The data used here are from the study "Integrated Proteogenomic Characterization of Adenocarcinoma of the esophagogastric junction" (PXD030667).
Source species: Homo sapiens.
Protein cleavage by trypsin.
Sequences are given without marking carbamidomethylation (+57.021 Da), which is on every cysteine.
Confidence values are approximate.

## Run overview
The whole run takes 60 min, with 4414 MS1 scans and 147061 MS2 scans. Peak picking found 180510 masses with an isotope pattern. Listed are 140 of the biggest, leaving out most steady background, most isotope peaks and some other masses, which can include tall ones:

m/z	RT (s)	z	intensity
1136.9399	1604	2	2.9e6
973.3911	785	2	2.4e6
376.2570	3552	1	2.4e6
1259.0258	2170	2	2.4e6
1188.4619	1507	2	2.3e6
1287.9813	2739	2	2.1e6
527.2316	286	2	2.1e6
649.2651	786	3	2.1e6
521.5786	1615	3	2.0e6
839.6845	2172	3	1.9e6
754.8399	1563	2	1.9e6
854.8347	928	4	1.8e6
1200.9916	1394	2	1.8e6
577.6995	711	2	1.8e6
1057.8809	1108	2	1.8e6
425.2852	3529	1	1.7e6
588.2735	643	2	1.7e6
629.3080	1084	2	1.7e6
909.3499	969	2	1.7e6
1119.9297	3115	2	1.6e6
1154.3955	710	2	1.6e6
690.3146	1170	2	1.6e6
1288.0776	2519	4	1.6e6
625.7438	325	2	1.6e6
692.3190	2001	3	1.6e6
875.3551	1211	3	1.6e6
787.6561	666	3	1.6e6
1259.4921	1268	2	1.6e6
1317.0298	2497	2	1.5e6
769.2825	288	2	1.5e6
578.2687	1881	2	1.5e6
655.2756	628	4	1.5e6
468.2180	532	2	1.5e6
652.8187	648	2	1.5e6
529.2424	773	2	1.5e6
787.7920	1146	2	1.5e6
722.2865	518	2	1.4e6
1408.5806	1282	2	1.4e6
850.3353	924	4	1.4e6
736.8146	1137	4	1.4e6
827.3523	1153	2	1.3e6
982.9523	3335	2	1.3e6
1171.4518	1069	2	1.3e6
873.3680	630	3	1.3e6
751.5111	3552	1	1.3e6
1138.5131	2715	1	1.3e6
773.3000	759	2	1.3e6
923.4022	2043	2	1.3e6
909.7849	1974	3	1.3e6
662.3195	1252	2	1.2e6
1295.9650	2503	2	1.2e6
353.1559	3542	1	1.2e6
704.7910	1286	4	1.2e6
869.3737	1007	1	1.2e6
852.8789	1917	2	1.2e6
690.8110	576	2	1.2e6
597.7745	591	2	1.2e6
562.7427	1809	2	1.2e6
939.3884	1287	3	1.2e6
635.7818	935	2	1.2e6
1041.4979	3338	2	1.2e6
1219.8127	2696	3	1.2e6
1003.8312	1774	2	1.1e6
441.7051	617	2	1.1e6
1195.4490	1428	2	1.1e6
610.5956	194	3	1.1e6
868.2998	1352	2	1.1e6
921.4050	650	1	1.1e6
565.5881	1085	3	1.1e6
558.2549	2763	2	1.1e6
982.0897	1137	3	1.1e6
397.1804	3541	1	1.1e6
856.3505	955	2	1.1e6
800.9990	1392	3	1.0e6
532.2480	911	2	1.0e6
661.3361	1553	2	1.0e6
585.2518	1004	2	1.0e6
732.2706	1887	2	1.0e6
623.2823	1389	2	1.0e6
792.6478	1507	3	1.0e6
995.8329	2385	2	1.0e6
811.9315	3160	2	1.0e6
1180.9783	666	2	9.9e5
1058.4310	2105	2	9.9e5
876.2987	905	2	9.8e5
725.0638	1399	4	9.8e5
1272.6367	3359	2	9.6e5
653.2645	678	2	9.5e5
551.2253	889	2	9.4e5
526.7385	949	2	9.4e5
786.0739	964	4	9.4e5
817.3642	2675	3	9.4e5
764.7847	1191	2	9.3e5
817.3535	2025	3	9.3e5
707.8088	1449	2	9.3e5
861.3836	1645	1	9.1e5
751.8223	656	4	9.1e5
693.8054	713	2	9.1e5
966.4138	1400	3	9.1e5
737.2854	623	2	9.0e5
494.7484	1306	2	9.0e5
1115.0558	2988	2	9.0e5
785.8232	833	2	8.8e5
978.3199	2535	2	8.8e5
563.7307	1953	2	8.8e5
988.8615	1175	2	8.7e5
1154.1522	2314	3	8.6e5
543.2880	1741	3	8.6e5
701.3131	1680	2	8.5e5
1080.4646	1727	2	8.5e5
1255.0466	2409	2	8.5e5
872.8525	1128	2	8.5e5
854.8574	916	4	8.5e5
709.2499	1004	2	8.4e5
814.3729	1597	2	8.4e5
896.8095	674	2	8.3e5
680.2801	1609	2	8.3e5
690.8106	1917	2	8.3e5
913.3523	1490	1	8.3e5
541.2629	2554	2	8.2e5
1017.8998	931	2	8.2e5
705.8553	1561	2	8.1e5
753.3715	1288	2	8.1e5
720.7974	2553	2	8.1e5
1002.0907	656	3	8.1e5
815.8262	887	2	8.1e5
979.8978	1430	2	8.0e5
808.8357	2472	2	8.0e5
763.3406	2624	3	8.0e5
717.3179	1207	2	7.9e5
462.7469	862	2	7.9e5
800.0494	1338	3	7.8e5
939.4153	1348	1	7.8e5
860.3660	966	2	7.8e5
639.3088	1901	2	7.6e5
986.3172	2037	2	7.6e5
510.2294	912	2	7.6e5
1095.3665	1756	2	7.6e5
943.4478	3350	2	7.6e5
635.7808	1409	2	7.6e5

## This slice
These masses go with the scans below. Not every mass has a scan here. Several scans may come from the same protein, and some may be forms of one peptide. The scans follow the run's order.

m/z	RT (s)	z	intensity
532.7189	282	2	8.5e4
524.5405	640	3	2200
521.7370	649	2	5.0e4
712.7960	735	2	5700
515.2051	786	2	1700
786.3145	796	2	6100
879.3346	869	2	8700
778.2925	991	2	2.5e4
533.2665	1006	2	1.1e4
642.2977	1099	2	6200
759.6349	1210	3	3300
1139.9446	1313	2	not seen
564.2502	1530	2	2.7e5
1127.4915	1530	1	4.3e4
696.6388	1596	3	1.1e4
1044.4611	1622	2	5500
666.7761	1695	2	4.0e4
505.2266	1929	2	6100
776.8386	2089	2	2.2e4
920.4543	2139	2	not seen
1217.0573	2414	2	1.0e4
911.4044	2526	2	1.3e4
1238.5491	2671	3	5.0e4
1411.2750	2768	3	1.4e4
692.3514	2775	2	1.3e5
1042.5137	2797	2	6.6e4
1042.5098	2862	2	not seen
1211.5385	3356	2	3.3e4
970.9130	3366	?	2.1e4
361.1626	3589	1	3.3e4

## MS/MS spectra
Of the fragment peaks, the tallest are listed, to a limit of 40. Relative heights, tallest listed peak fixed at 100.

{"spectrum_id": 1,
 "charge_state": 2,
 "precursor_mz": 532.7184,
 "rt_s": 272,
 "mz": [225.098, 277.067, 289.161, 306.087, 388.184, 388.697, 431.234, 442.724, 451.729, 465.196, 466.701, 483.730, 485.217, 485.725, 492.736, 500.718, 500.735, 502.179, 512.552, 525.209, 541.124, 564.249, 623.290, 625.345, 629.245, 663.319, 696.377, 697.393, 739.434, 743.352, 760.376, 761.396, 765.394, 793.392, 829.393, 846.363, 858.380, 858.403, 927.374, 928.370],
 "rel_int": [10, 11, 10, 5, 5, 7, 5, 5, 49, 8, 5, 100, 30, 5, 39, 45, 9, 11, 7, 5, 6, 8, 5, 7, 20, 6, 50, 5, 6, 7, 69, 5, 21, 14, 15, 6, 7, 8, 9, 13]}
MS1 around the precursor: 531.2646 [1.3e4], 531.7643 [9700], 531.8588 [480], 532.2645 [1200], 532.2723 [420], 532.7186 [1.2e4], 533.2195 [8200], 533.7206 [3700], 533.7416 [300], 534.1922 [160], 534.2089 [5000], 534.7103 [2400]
Plausible peptides:
  HS[Phospho]PVQM[Oxidation]NR [99%]
Assigned peaks:
precursor-H3PO4(2+)	483.73
y6	760.38
y6-CH4SO	696.38
precursor-CH4SO(2+)	500.72
b5	629.25
y7-H3PO4	829.39
a2	277.07
y2	289.16
y7	927.37
y4	564.25
y6-NH3	743.35
y5	663.32

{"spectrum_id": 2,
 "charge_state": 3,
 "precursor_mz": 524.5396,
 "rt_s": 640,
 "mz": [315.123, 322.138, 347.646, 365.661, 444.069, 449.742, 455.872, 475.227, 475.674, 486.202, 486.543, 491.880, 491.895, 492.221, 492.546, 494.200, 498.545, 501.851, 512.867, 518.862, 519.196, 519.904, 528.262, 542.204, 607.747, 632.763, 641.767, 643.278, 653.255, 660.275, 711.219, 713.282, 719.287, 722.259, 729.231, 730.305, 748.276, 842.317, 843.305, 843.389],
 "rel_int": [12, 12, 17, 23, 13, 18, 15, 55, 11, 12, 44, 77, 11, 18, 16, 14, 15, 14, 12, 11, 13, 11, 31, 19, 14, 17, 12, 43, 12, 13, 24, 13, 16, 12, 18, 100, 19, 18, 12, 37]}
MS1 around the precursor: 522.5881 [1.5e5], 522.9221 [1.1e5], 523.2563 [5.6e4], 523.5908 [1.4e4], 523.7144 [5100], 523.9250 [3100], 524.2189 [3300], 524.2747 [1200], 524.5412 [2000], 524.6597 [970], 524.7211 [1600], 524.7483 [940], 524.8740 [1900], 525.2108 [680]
Plausible peptides:
  KCS[Phospho]DSALSDHESR [60%]
  KCSDS[Phospho]ALSDHESR [30%]
Assigned peaks (first sequence):
y6	730.31
precursor-H3PO4(3+)	491.88
y5	643.28
y7	843.39
y4	528.26
b6-H2O	711.22
y6(2+)	365.66
b6	729.23
y9-H2O(2+)	492.22
b7	842.32
y6-NH3	713.28
precursor-NH3(3+)+i	519.20
y5(2+)	322.14
y12(2+)	722.26
precursor-NH3(3+)	518.86

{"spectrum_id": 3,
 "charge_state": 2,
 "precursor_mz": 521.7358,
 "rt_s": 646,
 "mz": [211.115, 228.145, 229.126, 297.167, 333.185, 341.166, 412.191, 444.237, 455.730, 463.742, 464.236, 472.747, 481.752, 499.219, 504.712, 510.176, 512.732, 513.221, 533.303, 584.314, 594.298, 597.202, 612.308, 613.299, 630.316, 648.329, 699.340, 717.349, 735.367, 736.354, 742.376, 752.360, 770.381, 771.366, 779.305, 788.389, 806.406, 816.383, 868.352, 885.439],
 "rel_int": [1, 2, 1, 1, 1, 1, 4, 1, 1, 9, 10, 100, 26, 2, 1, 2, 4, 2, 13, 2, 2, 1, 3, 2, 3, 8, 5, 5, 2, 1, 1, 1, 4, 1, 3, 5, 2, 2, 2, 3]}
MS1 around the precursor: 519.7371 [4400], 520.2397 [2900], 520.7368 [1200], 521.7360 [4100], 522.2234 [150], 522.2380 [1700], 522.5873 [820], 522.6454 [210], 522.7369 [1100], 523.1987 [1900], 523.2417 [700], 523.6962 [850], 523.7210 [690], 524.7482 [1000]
Plausible peptides:
  RAS[Phospho]DSLSAR [90%]
Assigned peaks:
precursor-H3PO4(2+)	472.75
y5	533.30
y6	648.33
b7-H3PO4	699.34
y7-H3PO4	717.35
y8-H3PO4	788.39
b8-H3PO4	770.38
b4-H3PO4	412.19
precursor-H2O(2+)	512.73
b6-H3PO4	612.31
b7-H2O	779.31
y6-H2O	630.32
b2	228.15
precursor-NH3(2+)	513.22
b8	868.35
b5-H3PO4	499.22
b2-NH3	211.12
y3	333.19
b3-H3PO4	297.17
b5	597.20
y2-NH3	229.13

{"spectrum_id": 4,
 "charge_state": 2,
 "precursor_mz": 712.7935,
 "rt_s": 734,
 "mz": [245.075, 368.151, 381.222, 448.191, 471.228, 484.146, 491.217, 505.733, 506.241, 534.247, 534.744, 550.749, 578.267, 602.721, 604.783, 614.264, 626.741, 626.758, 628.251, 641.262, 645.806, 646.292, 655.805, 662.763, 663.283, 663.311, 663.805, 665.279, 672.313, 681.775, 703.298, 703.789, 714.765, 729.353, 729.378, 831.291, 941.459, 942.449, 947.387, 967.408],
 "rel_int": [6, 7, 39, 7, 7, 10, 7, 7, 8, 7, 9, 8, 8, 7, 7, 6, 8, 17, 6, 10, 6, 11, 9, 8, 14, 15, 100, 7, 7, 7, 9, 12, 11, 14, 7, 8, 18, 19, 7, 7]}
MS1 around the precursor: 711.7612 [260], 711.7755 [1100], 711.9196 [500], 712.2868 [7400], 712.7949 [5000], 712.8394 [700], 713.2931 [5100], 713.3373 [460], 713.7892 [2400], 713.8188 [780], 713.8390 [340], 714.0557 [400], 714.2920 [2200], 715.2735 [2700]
Plausible peptides:
  TASGS[Phospho]PDYGQPHK [95%]
  TAS[Phospho]GSPDYGQPHK [5%]
Assigned peaks (first sequence):
precursor-H3PO4(2+)	663.81
y3	381.22
y8	941.46
y11(2+)	626.76
precursor-H2O(2+)	703.79
b5	484.15
y6	729.38
y8(2+)	471.23
y9-H3PO4(2+)	505.73
y10-H3PO4(2+)	534.25

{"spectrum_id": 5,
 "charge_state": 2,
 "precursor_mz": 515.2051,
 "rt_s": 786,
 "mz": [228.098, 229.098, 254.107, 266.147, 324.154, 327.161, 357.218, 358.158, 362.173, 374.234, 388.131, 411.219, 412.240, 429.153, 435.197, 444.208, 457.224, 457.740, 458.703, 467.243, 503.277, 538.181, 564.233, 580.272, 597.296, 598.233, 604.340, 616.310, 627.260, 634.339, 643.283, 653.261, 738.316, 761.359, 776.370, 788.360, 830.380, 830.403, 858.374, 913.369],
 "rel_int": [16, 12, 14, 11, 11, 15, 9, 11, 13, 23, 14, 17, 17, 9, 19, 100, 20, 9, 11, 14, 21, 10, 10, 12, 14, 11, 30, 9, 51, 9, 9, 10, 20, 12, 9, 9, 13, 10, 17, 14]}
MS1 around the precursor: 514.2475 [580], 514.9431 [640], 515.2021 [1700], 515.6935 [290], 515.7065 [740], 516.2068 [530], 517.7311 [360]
Plausible peptides:
  TS[Phospho]EEELNK [60%]
  T[Phospho]SEEELNK [30%]
Assigned peaks (first sequence):
y3	374.23
y4	503.28
y7-H3PO4	830.38
y6	761.36
y3-NH3	357.22

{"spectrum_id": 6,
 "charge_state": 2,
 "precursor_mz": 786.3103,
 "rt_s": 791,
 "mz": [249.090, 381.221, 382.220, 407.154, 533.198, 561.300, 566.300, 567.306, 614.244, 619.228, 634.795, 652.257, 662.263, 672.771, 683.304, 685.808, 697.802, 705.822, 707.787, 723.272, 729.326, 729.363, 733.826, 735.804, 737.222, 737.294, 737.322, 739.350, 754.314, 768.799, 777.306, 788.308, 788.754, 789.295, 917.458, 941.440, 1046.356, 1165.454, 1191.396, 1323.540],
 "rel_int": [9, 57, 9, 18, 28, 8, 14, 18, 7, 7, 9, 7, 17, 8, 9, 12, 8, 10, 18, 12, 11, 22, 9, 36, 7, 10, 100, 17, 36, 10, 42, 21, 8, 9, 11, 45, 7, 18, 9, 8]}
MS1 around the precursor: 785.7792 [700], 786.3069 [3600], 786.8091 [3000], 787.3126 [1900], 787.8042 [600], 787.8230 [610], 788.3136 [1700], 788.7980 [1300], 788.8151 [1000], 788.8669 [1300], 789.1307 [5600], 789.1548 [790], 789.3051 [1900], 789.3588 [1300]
Relative to scan 4, the neutral mass is about 147.03 Da heavier. The peaks in common include that scan's y3, y6 and y8.
Plausible peptides:
  M[Oxidation]TASGS[Phospho]PDYGQPHK [90%]
Assigned peaks:
precursor-H3PO4(2+)	737.32
y3	381.22
y8	941.44
precursor-H2O(2+)	777.31
precursor-CH4SO(2+)	754.31
b6-H3PO4	533.20
y6	729.36
y10	1165.45
b4	407.15
y12(2+)	662.26
y5	566.30
b2	249.09
b11	1191.40
y12	1323.54

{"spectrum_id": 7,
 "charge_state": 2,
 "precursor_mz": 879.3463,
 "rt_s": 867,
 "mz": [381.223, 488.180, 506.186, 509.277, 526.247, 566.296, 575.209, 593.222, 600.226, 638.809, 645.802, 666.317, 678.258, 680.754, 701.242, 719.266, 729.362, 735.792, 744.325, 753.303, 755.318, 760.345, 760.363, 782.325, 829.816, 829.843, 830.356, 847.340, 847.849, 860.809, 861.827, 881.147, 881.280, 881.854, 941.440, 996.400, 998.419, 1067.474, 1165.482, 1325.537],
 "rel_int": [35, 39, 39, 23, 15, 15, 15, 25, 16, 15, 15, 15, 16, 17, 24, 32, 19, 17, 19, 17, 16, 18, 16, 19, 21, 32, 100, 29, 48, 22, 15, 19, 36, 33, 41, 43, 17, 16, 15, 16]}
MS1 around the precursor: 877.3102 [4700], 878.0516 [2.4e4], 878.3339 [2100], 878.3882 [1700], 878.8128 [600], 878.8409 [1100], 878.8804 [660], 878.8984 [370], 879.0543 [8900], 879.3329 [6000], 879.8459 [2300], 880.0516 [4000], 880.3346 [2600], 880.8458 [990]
Compared with scan 6, the neutral mass is about 186.07 Da heavier. The peaks in common include that scan's y3, y5, y6 and y8. Shifted by that mass: scan 6's b4 to 593.22 (b6 here).
Plausible peptides:
  ADM[Oxidation]TASGS[Phospho]PDYGQPHK [90%]
Assigned peaks:
precursor-H3PO4(2+)	830.36
precursor-CH4SO(2+)+i	847.85
y8	941.44
b5-H2O	488.18
b5	506.19
y3	381.22
b8-H3PO4	719.27
precursor-CH4SO(2+)	847.34
b6	593.22
y4	509.28
y6	729.36
y10-H3PO4	1067.47
y10	1165.48
y5	566.30
b6-H2O	575.21

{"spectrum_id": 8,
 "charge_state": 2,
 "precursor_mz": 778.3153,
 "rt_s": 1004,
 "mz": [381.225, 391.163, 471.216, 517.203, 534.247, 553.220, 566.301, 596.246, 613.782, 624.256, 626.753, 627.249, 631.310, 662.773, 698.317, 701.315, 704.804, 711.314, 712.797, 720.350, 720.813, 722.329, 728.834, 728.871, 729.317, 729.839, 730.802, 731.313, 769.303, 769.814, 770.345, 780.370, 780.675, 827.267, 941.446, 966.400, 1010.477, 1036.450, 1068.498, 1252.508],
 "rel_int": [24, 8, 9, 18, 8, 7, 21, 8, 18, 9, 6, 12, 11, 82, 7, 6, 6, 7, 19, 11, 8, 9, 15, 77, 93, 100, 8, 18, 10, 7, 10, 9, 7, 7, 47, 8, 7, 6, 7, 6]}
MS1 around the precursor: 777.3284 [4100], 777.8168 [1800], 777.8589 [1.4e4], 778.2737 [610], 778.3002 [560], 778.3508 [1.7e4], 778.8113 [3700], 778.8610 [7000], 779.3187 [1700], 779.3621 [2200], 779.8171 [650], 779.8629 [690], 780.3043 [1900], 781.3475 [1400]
Relative to scan 6, this peptide measures about 15.99 Da lighter. Shared peaks include scan 6's y3, y5 and y8. Moved by the same mass: scan 6's b4 to 391.16.
Plausible peptides:
  MTASGS[Phospho]PDYGQPHK [98%]
Assigned peaks:
precursor-H3PO4(2+)	729.32
y8	941.45
y3	381.23
y5	566.30
y13(2+)	712.80
b6-H3PO4	517.20
precursor-H2O(2+)	769.30
y10-H3PO4(2+)	534.25
b4	391.16
y9-H3PO4	1010.48
b8	827.27
precursor-NH3(2+)	769.81
y11	1252.51
y11(2+)	626.75

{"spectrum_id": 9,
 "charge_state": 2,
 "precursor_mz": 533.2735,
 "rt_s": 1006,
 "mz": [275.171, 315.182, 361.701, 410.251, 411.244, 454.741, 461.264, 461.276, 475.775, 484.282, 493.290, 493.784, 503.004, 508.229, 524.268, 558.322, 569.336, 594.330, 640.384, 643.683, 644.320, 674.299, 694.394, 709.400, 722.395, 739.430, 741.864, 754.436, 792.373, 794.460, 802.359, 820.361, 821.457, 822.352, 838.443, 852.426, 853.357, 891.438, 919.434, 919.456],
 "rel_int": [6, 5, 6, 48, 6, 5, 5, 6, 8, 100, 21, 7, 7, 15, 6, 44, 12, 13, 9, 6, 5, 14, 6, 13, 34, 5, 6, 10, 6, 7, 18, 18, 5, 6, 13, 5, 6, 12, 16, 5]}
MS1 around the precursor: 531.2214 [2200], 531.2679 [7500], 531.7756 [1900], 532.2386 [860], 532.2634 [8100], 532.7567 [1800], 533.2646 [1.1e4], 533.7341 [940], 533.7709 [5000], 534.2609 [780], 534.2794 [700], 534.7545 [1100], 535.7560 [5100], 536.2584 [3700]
Plausible peptides:
  GRIT[Phospho]PSQVK [99%]
Assigned peaks:
precursor-H3PO4(2+)	484.28
b4-H3PO4	410.25
y5	558.32
b7-H3PO4	722.40
b7-H2O	802.36
b7	820.36
b8	919.43
b4	508.23
b6-H2O	674.30
b6-H3PO4	594.33
a8	891.44
y7-H3PO4	754.44
y4	461.28
b7-H3PO4(2+)	361.70
precursor-H2O(2+)	524.27
a7	792.37
b8-H3PO4	821.46
y7	852.43

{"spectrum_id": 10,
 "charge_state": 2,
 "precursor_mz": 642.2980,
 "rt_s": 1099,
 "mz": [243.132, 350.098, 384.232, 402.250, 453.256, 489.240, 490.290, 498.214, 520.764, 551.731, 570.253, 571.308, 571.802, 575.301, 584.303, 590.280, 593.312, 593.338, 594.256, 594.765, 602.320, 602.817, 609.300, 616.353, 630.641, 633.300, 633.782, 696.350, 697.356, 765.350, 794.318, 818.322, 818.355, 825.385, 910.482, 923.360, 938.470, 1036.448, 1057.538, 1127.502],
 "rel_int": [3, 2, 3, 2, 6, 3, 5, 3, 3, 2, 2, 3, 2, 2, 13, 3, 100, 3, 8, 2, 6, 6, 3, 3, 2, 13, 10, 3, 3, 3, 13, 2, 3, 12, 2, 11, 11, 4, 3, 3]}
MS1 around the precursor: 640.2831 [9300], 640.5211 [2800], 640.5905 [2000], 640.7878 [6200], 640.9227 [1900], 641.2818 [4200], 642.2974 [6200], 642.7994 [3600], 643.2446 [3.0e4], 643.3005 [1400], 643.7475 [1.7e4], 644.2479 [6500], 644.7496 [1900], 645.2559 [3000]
Plausible peptides:
  RNLS[Phospho]NEELTK [99%]
Assigned peaks:
precursor-H3PO4(2+)	593.31
b6	794.32
precursor-H2O(2+)	633.30
b7-H3PO4	825.39
b8-H3PO4	938.47
b7	923.36
precursor-NH3(2+)	633.78
b4-H3PO4	453.26
y4	490.29
b8	1036.45
int. EL	243.13
b3	384.23
b6-H3PO4	696.35
y9	1127.50

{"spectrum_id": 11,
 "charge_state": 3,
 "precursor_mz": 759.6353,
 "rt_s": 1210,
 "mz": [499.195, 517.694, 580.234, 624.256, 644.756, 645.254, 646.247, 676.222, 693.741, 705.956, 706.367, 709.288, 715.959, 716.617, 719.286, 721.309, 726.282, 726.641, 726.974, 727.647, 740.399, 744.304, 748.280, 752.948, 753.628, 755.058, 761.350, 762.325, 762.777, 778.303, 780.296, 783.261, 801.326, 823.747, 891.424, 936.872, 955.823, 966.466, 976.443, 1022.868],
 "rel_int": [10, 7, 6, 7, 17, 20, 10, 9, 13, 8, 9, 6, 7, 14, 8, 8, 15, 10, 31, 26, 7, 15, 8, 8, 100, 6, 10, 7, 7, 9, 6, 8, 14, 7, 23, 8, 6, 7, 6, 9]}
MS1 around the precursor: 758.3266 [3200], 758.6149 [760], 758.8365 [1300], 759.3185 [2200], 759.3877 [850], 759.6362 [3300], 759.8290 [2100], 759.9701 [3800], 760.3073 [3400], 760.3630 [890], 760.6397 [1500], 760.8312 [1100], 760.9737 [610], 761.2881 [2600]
Plausible peptides:
  EYDHMNGSRES[Phospho]PVDCSVSK [45%]
  EYDHMNGS[Phospho]RESPVDCSVSK [10%]
Assigned peaks (first sequence):
precursor-H2O(3+)	753.63
precursor-H3PO4(3+)	726.97
y8	891.42
b11-H3PO4(2+)+i	645.25
b11-H3PO4(2+)	644.76
y13(2+)	744.30
y14(2+)	801.33
y18(3+)	716.62
b11(2+)	693.74

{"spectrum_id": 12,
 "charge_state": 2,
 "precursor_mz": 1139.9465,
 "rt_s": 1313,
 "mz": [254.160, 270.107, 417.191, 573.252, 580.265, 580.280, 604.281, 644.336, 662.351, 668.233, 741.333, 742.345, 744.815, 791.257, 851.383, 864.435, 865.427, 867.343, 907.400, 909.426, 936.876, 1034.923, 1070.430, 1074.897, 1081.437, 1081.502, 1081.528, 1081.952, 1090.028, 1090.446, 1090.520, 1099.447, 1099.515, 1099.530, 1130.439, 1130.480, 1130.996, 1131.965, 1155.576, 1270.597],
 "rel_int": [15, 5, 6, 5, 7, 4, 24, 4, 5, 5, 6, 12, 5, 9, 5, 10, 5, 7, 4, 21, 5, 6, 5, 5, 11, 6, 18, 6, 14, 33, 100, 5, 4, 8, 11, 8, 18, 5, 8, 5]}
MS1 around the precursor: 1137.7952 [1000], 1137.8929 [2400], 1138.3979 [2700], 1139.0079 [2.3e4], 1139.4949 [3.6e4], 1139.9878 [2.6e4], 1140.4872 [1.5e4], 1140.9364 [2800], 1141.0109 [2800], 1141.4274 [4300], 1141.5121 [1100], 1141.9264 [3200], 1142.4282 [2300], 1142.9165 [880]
Plausible peptides:
  EYDHMN[Deamidated]GSRES[Phospho]PVDCSVSK as its M+1 isotope [35%]
  EYDHMNGSRES[Phospho]PVDCSVSK as its M+2 isotope [15%]
Assigned peaks (first sequence):
precursor-H3PO4(2+)	1090.45
precursor-H2O(2+)	1130.44
b6	791.26
y15(2+)	867.34
y5	580.28

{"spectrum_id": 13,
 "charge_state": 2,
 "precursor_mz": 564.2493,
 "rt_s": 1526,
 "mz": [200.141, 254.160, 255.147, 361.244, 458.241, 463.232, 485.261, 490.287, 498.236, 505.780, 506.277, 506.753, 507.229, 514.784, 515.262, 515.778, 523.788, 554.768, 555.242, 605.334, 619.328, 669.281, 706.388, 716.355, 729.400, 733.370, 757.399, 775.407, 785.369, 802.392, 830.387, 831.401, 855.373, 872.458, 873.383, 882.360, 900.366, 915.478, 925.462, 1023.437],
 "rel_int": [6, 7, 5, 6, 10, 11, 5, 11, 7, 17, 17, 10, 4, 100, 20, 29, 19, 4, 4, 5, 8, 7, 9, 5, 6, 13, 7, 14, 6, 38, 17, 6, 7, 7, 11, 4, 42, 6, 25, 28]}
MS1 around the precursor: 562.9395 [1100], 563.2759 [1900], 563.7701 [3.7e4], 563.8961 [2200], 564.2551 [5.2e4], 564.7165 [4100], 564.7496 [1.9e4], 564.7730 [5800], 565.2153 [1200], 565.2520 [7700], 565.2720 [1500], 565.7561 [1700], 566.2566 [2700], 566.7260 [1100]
Plausible peptides:
  NLS[Phospho]NEELTK [99%]
Assigned peaks:
y7	900.37
y7-H3PO4	802.39
precursor-H3PO4(2+)	515.26
y6	733.37
y4	490.29
y8-H3PO4(2+)	458.24
y5	619.33
b6-H3PO4	669.28
y3	361.24
a2	200.14
y8-H3PO4	915.48
precursor-H2O(2+)	555.24
y8(2+)	507.23
y7-H2O	882.36

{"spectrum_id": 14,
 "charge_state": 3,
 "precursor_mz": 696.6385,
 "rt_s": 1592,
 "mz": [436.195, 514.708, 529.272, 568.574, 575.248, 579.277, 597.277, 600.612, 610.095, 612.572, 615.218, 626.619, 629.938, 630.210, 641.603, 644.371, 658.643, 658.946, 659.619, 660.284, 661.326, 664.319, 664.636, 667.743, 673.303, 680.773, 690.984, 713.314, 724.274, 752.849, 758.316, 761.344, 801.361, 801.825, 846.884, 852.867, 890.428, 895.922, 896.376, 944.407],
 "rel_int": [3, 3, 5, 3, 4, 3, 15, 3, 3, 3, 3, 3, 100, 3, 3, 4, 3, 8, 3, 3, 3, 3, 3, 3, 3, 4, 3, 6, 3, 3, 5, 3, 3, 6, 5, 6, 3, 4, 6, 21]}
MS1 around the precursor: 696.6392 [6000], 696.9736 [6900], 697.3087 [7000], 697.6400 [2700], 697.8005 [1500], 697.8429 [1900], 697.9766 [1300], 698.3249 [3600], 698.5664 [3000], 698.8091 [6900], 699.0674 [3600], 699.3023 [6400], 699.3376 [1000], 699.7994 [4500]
Plausible peptides:
  LSPSTSGPHS[Phospho]HDYLPQER [70%]
  LSPSTSGPHSHDY[Phospho]LPQER [10%]
  LSPSTS[Phospho]GPHSHDYLPQER [10%]
Assigned peaks (first sequence):
y16(3+)	629.94
y16(2+)	944.41
y17(3+)	658.95
y13(2+)	801.83
y4	529.27
y15-H3PO4(2+)	846.88
y12(2+)	758.32
y13-H3PO4(2+)	752.85

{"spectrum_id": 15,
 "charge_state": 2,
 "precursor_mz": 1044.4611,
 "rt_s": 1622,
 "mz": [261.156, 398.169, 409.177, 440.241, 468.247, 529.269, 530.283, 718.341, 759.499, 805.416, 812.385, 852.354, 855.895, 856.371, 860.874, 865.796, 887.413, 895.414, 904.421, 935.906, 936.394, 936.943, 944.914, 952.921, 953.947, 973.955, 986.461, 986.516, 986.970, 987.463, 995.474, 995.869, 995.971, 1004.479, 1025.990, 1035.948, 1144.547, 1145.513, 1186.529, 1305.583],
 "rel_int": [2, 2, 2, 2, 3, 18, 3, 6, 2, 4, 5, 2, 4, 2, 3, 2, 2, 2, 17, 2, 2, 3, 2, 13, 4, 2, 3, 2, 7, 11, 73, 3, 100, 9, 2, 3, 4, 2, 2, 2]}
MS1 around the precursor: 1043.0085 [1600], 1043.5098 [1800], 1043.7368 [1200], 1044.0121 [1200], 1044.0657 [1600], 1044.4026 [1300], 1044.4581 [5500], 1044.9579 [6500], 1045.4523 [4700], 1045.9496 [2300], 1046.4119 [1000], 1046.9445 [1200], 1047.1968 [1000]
Plausible peptides:
  LS[Phospho]PSTSGPHSHDYLPQER [90%]
Assigned peaks:
precursor-H3PO4(2+)+i	995.97
precursor-H3PO4(2+)	995.47
y4	529.27
y16(2+)	904.42
y12(2+)	718.34
y14(2+)	812.39
y6	805.42
y15(2+)	855.90
y9	1144.55
precursor-NH3(2+)	1035.95
b5-H3PO4	468.25
y16-H2O(2+)	895.41

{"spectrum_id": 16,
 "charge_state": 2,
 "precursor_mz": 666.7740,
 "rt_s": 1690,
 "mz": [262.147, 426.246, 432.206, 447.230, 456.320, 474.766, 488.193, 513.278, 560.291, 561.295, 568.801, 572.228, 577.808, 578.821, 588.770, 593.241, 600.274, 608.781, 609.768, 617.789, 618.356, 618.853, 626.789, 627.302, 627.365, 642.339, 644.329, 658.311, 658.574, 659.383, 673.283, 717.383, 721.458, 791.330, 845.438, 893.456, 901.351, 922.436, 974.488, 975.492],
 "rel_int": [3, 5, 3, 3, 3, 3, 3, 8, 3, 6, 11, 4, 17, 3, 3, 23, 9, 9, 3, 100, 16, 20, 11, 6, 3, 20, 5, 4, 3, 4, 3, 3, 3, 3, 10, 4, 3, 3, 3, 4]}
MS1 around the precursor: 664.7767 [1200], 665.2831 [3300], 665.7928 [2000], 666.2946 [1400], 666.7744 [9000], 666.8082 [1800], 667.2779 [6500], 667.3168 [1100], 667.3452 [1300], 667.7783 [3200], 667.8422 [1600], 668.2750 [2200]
Plausible peptides:
  S[Phospho]RSLS[Phospho]PICPR [60%]
  SRS[Phospho]LS[Phospho]PICPR [30%]
Assigned peaks (first sequence):
precursor-H3PO4(2+)	617.79
b5-H3PO4	593.24
y5	642.34
b4-H3PO4	426.25
y3	432.21
b7	901.35
y7	922.44
y6-H2O	791.33

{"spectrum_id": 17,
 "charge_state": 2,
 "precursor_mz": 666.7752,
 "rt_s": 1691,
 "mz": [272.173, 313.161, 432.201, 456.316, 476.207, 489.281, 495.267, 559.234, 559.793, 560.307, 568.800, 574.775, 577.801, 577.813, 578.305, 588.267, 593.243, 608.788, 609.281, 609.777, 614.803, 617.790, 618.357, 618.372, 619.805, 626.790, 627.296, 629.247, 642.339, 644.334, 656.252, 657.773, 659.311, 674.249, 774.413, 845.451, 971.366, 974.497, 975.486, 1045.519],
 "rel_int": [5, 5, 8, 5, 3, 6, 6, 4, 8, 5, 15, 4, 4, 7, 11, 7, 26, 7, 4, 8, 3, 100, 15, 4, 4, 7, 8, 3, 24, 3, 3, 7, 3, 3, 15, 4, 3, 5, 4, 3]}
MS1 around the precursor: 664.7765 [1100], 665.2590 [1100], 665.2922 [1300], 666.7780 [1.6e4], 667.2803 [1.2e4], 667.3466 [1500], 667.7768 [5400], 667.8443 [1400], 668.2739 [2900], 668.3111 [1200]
Plausible peptides:
  SRS[Phospho]LS[Phospho]PICPR [45%]
  S[Phospho]RSLS[Phospho]PICPR [40%]
Assigned peaks (first sequence):
precursor-H3PO4(2+)	617.79
b5-H3PO4	593.24
y5	642.34
y3	432.20
precursor-H2O(2+)	657.77
y2	272.17
b3-H3PO4	313.16

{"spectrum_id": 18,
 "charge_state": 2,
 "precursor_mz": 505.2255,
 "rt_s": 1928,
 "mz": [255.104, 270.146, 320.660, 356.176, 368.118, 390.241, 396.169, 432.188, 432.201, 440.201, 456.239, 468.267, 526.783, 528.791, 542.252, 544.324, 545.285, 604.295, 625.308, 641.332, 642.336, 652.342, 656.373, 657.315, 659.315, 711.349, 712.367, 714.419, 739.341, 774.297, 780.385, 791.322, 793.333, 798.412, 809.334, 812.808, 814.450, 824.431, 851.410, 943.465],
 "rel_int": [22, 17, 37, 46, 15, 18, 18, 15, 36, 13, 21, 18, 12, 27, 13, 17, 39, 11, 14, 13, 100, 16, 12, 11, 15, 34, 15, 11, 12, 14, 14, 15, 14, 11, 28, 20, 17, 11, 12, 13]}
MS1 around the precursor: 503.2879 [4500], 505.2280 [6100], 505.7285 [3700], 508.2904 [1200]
Plausible peptides:
  SLS[Phospho]PICPR [99%]
Assigned peaks:
y5	642.34
y4	545.29
y3	432.20
y6	809.33
precursor-H3PO4(2+)	456.24
y6-H2O(2+)	396.17
b3-H3PO4	270.15
y6-H2O	791.32
b3	368.12
y5-NH3	625.31

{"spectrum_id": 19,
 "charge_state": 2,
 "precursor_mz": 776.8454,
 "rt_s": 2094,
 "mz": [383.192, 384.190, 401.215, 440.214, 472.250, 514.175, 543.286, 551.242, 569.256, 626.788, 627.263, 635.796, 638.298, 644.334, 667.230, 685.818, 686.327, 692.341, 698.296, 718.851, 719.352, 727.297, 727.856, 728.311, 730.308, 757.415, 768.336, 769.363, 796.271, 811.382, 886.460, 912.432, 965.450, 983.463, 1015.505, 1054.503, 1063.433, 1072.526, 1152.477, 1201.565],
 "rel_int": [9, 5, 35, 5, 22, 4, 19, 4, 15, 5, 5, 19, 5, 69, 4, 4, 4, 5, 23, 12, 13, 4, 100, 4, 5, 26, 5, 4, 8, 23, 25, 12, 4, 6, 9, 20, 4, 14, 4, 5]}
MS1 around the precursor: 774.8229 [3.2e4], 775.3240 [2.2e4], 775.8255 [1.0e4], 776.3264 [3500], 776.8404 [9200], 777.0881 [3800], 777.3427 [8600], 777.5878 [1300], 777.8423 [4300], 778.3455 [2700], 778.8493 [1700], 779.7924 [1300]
Plausible peptides:
  ALS[Phospho]EGEEITAAPER [99%]
Assigned peaks:
precursor-H3PO4(2+)	727.86
y6	644.33
y3	401.22
y7	757.42
y8	886.46
b7-H3PO4	698.30
b8-H3PO4	811.38
y4	472.25
b11-H3PO4	1054.50
y5	543.29
y12-H3PO4(2+)	635.80
b6-H3PO4	569.26
y10	1072.53
b9-H3PO4	912.43
b4-H3PO4	383.19
y9	1015.51
b7	796.27
b10-H3PO4	983.46
y13-H3PO4(2+)	692.34
precursor-NH3(2+)	768.34
y11	1201.57
b5-H3PO4	440.21
y3-NH3	384.19
b10-H2O	1063.43
b6	667.23
b11	1152.48

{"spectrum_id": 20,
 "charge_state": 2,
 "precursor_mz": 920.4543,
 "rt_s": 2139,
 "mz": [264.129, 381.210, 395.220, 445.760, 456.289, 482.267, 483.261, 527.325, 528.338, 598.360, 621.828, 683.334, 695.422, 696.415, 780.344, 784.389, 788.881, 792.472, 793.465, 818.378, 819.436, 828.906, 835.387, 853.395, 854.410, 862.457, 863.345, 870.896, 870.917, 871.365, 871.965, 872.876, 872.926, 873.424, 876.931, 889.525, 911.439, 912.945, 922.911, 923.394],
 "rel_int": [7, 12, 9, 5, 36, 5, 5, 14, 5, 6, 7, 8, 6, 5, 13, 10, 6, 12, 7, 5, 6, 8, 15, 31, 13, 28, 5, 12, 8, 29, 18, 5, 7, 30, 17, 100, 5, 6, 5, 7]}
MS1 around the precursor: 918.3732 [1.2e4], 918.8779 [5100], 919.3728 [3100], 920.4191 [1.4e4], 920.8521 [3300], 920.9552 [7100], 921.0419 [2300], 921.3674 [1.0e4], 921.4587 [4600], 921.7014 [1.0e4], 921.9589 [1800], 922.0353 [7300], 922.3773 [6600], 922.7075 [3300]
Plausible peptides:
  SPPVTSNTS[Phospho]PPPAAPLAR [95%]
Assigned peaks:
y9	889.53
y4	456.29
b9-H3PO4	853.40
y17(2+)	876.93
y5	527.33
y8	792.47
b4	381.21
b8	784.39
b7	683.33
y7	695.42
y6	598.36
b5	482.27
precursor-H2O(2+)	911.44

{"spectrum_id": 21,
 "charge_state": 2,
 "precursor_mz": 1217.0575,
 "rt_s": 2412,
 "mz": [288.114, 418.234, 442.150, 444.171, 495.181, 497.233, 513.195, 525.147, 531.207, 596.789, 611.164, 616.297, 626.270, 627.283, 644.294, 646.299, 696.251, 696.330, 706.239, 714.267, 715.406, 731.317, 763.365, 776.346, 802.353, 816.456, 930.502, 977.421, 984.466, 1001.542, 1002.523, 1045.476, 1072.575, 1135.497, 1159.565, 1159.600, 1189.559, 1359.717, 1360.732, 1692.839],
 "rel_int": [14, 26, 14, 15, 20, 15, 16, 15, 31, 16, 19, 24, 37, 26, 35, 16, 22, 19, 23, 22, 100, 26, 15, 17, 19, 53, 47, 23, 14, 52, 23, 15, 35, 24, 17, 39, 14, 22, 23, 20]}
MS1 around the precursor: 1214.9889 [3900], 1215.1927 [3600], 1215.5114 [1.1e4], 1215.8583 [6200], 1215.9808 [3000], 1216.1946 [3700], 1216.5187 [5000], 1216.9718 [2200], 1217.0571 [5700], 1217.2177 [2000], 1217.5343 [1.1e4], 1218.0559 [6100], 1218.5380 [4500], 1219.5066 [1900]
Plausible peptides:
  AESSSS[Phospho]ISSSASLSAANTPTVGVSR [25%]
  AESS[Phospho]SSISSSASLSAANTPTVGVSR [20%]
  AESSSSIS[Phospho]SSASLSAANTPTVGVSR [15%]
  AESSSSISS[Phospho]SASLSAANTPTVGVSR [15%]
Assigned peaks (first sequence):
y7	715.41
y8	816.46
y10	1001.54
y9	930.50
y12	1159.60
y11	1072.58
b7-H3PO4	644.29
b6-H3PO4	531.21
y4	418.23
b8-H3PO4	731.32
y14+i	1360.73
y14	1359.72
b6-H2O	611.16
b5-H2O	444.17
b3	288.11

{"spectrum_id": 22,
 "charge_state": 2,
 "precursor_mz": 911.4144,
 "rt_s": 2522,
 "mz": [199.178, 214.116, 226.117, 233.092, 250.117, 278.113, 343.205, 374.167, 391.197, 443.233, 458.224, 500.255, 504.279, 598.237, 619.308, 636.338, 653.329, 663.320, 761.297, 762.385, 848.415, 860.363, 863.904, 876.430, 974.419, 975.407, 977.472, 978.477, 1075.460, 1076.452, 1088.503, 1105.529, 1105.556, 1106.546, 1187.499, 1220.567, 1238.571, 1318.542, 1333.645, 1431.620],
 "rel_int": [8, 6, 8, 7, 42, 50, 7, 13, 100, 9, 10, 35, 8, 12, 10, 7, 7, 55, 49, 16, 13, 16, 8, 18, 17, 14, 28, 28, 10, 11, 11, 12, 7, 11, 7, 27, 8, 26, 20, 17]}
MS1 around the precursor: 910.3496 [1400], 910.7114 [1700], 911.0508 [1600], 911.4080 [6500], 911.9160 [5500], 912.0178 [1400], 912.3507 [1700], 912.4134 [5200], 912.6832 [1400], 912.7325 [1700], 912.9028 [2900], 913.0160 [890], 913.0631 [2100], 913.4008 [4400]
Plausible peptides:
  NYILDQTNVYGS[Phospho]AQR [99%]
Assigned peaks:
b3	391.20
y6-H3PO4	663.32
b2	278.11
y6	761.30
a2	250.12
y5-H3PO4	500.26
y9-H3PO4+i	978.48
y9-H3PO4	977.47
y11-H3PO4	1220.57
y11	1318.54
y12-H3PO4	1333.65
y8-H3PO4	876.43
y8	974.42
y12	1431.62
y7-H3PO4	762.39
y7	860.36
b3-NH3	374.17
b7	848.42
y5	598.24
y10-H3PO4	1105.53
b5	619.31
y9	1075.46
int. LDQT	458.22
y4-H3PO4	443.23
b4	504.28

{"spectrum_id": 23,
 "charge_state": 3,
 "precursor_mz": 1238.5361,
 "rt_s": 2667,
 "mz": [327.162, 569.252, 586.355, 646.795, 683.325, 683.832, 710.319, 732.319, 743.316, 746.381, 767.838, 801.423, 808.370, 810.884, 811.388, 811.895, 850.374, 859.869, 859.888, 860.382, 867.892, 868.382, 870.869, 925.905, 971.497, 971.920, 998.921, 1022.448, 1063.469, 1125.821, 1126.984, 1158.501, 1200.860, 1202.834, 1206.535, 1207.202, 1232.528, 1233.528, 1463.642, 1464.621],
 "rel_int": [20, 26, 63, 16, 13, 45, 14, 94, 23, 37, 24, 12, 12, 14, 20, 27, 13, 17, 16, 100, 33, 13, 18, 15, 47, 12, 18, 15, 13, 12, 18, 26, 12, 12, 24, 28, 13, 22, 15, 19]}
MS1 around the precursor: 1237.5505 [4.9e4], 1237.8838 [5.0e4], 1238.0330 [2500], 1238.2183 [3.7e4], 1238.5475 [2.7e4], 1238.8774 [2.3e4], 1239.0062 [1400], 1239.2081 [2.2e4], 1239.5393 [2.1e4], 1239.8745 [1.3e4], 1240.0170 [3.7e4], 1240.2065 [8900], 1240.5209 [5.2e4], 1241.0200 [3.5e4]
Plausible peptides: not identified

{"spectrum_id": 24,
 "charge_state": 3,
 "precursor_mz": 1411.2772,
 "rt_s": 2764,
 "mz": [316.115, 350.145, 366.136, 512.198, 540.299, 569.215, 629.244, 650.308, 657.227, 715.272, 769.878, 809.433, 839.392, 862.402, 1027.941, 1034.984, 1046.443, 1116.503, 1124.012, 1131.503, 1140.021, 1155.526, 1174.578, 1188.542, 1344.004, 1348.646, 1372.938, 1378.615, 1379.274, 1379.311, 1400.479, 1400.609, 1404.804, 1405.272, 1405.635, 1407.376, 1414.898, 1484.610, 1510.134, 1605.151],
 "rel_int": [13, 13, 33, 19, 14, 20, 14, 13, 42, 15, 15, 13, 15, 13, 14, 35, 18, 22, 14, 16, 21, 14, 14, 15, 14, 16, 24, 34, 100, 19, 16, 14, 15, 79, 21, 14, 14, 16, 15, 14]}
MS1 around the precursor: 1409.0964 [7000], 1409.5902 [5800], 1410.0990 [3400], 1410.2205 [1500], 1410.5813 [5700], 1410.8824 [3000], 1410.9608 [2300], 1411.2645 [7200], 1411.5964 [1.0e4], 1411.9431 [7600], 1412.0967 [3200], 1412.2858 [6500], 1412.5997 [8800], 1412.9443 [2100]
Plausible peptides:
  EKDAES[Phospho]VECPDADSLNIPDVDEEGYSIKPETNQNDTK [35%]
  EKDAESVECPDADS[Phospho]LNIPDVDEEGYSIKPETNQNDTK [20%]
Assigned peaks (first sequence):
precursor-H2O(3+)	1405.27
precursor-H3PO4(3+)	1378.62
y20(2+)	1140.02
y20-NH3(2+)	1131.50
y10	1174.58
int. DAE	316.12
y15(2+)	862.40

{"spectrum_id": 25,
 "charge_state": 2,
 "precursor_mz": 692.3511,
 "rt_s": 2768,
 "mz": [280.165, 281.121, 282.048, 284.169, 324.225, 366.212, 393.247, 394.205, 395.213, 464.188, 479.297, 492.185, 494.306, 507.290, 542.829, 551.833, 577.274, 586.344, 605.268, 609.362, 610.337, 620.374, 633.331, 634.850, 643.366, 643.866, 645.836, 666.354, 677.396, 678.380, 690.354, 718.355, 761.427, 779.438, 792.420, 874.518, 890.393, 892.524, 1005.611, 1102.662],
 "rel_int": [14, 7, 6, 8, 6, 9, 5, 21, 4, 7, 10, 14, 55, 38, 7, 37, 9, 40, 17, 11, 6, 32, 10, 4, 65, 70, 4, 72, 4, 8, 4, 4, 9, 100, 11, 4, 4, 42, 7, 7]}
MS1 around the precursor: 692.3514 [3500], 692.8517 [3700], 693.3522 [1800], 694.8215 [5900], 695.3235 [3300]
Plausible peptides:
  GGS[Phospho]PLILGDPLHK [99%]
Assigned peaks:
y7	779.44
y6	666.35
precursor-H3PO4(2+)+i	643.87
precursor-H3PO4(2+)	643.37
y4	494.31
y8	892.52
y11-H3PO4(2+)	586.34
b6-H3PO4	507.29
y10(2+)	551.83
b7-H3PO4	620.37
b5-H3PO4	394.21
b6	605.27
b5	492.19
int. PLILGD	609.36
b9-H3PO4	792.42
a6	577.27
y7-H2O	761.43
y2	284.17
y10-H2O(2+)	542.83
y9	1005.61
y10	1102.66
a5	464.19
b4-H3PO4	281.12
b3	282.05
int. PLI	324.23
b9	890.39
b7	718.36
b8-H3PO4	677.40
a7	690.35
y8-H2O	874.52

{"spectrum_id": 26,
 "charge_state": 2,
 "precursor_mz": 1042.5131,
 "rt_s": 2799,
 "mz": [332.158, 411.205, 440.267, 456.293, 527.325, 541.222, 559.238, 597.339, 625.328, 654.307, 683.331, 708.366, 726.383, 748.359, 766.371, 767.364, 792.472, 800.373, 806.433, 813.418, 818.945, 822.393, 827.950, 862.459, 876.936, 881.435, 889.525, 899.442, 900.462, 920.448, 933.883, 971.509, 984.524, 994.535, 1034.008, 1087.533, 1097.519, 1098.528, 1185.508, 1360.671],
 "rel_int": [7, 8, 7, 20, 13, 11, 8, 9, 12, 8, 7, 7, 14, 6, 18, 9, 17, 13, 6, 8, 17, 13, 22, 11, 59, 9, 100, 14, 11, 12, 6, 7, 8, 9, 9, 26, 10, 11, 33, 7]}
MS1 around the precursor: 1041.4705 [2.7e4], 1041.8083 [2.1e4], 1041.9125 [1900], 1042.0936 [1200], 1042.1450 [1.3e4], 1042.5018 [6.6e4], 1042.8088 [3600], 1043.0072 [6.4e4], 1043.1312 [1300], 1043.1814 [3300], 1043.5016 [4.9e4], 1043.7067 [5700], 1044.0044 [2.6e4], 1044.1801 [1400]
Relative to scan 20, the neutral mass is about 244.12 Da heavier. Shared peaks include that scan's y4, y5, y8, y9 and y17(2+). Shifted by that mass: that scan's b4 to 625.33 (b6 here), b5 to 726.38 (b7 here).
Plausible peptides:
  PFSPPVTSNTS[Phospho]PPPAAPLAR [80%]
  PFSPPVTSNT[Phospho]SPPPAAPLAR [5%]
Assigned peaks (first sequence):
y9	889.53
y17(2+)	876.94
y17-H3PO4(2+)	827.95
y4	456.29
y8	792.47
b7	726.38
y5	527.33
y18(2+)	920.45
b6	625.33
b11-H3PO4+i	1098.53
b11-H3PO4	1097.52
precursor-NH3(2+)	1034.01
a6	597.34
b4-H2O	411.21
b8	813.42
b7-H2O	708.37
b3	332.16

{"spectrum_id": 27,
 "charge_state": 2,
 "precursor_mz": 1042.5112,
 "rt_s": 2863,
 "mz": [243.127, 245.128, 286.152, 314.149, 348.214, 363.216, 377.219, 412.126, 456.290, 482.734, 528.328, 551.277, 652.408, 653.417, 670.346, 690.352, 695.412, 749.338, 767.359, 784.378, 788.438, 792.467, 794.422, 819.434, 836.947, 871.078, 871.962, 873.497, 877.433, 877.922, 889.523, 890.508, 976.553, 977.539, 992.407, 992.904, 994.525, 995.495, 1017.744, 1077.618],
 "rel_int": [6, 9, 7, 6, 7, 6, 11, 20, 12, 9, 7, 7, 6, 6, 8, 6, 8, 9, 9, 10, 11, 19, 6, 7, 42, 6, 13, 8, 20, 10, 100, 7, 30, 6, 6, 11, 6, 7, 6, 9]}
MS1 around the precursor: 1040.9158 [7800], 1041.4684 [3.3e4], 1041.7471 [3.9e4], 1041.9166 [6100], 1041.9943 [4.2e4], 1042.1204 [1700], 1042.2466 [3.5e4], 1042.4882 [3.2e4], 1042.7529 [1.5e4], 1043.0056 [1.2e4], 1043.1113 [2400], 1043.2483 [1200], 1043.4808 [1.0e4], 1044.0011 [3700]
Relative to scan 20, this peptide measures about 244.11 Da heavier. Recurring here: that scan's y4, y7, y8 and y9.
Plausible peptides:
  PFS[Phospho]PPVTSNTSPPPAAPLAR [90%]
Assigned peaks:
y9	889.52
y17(2+)	836.95
y10	976.55
b3	412.13
y8	792.47
y4	456.29
y16(2+)	788.44
y11	1077.62
b2	245.13
y7	695.41
b3-H3PO4	314.15

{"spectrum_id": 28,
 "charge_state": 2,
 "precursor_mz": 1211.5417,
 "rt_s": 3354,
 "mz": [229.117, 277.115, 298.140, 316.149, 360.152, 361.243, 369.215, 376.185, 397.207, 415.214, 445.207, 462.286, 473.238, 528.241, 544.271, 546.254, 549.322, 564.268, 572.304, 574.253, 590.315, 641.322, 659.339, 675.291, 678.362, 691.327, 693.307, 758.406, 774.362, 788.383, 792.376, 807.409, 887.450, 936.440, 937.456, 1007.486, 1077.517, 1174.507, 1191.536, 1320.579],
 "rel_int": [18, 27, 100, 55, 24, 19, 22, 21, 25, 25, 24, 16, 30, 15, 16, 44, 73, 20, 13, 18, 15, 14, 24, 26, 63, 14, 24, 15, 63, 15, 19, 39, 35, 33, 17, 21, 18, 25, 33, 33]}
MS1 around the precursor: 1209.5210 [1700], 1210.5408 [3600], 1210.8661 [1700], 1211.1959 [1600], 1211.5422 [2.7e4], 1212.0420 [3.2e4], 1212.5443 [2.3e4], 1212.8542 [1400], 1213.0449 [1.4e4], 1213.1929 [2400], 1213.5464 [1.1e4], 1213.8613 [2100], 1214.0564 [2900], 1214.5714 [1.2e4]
Plausible peptides:
  VESVFETLVEDS[Phospho]AEEESTLTK [98%]
Assigned peaks:
b3-H2O	298.14
y5	549.32
y6	678.36
b7-H2O	774.36
b3	316.15
y7	807.41
b8-H2O	887.45
y12-H3PO4	1320.58
y11-H3PO4	1191.54
y8	936.44
int. FE	277.12
b4-H2O	397.21
b4	415.21
int. VFE	376.19
y9	1007.49
y3	361.24
b7	792.38
b2	229.12
b5-H2O	544.27
y4	462.29
b6	691.33

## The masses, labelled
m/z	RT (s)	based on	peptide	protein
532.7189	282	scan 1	HS[Phospho]PVQM[Oxidation]NR	FCHO2
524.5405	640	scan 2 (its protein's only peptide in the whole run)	KCS[Phospho]DSALSDHESR (site uncertain)	DCHS2 (rests on one peptide)
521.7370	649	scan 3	RAS[Phospho]DSLSAR	ATP11C
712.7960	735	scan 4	TASGS[Phospho]PDYGQPHK (site uncertain)	FLI1
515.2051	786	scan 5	TS[Phospho]EEELNK (site uncertain)	VPS8
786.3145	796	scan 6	M[Oxidation]TASGS[Phospho]PDYGQPHK	FLI1
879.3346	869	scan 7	ADM[Oxidation]TASGS[Phospho]PDYGQPHK	FLI1
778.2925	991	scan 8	MTASGS[Phospho]PDYGQPHK	FLI1
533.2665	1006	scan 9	GRIT[Phospho]PSQVK	VPS8
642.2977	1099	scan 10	RNLS[Phospho]NEELTK	FCHO2
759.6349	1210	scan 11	EYDHMNGSRES[Phospho]PVDCSVSK (only a guess)	FLI1, if the peptide is right
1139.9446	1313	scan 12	EYDHMN[Deamidated]GSRES[Phospho]PVDCSVSK as its M+1 isotope (only a guess)	FLI1, if the peptide is right
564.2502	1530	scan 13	NLS[Phospho]NEELTK	FCHO2
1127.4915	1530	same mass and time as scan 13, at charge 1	NLS[Phospho]NEELTK	FCHO2
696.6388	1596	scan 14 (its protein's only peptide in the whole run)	LSPSTSGPHS[Phospho]HDYLPQER (site uncertain)	MOV10 (rests on one peptide)
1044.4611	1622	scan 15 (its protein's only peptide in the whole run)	LS[Phospho]PSTSGPHSHDYLPQER	MOV10 (rests on one peptide)
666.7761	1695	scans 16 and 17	S[Phospho]RSLS[Phospho]PICPR (site uncertain)	SPATA18
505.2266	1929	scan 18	SLS[Phospho]PICPR	SPATA18
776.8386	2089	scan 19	ALS[Phospho]EGEEITAAPER	CFAP410
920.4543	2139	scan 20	SPPVTSNTS[Phospho]PPPAAPLAR	FCHO2
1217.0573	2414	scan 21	AESSSS[Phospho]ISSSASLSAANTPTVGVSR (only a guess)	FCHO2, if the peptide is right
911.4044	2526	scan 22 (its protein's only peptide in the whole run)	NYILDQTNVYGS[Phospho]AQR	HNRNPUL1 (rests on one peptide)
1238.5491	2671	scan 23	no label	-
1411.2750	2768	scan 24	EKDAES[Phospho]VECPDADSLNIPDVDEEGYSIKPETNQNDTK (only a guess)	FCHO2, if the peptide is right
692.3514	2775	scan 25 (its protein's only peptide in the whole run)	GGS[Phospho]PLILGDPLHK	DUOXA2 (rests on one peptide)
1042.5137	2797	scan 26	PFSPPVTSNTS[Phospho]PPPAAPLAR (site uncertain)	FCHO2
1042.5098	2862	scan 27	PFS[Phospho]PPVTSNTSPPPAAPLAR	FCHO2
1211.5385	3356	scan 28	VESVFETLVEDS[Phospho]AEEESTLTK	HYOU1
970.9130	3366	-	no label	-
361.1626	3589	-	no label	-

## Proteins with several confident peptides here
- Scans 1, 10, 13, 20, 26 and 27: 5 peptides of F-BAR domain only protein 2 (FCHO2, Q0JRZ9). These scans cover residues 393-409 and 486-505 of its 810 residues. Scans 21 and 24 may belong here too.
- Scans 4, 6, 7 and 8: 3 peptides of Friend leukemia integration 1 transcription factor (FLI1, Q01543). These scans cover residues 32-47 of its 452 residues. Scans 11 and 12 may belong here too.
- Scans 5 and 9: 2 peptides of Vacuolar protein sorting-associated protein 8 homolog (VPS8, Q8N3P4). These scans cover residues 18-25 and 1328-1336 of its 1428 residues.
- Scans 16, 17 and 18: 2 peptides of Mitochondria-eating protein (SPATA18, Q8TC71). These scans cover residues 505-514 of its 538 residues.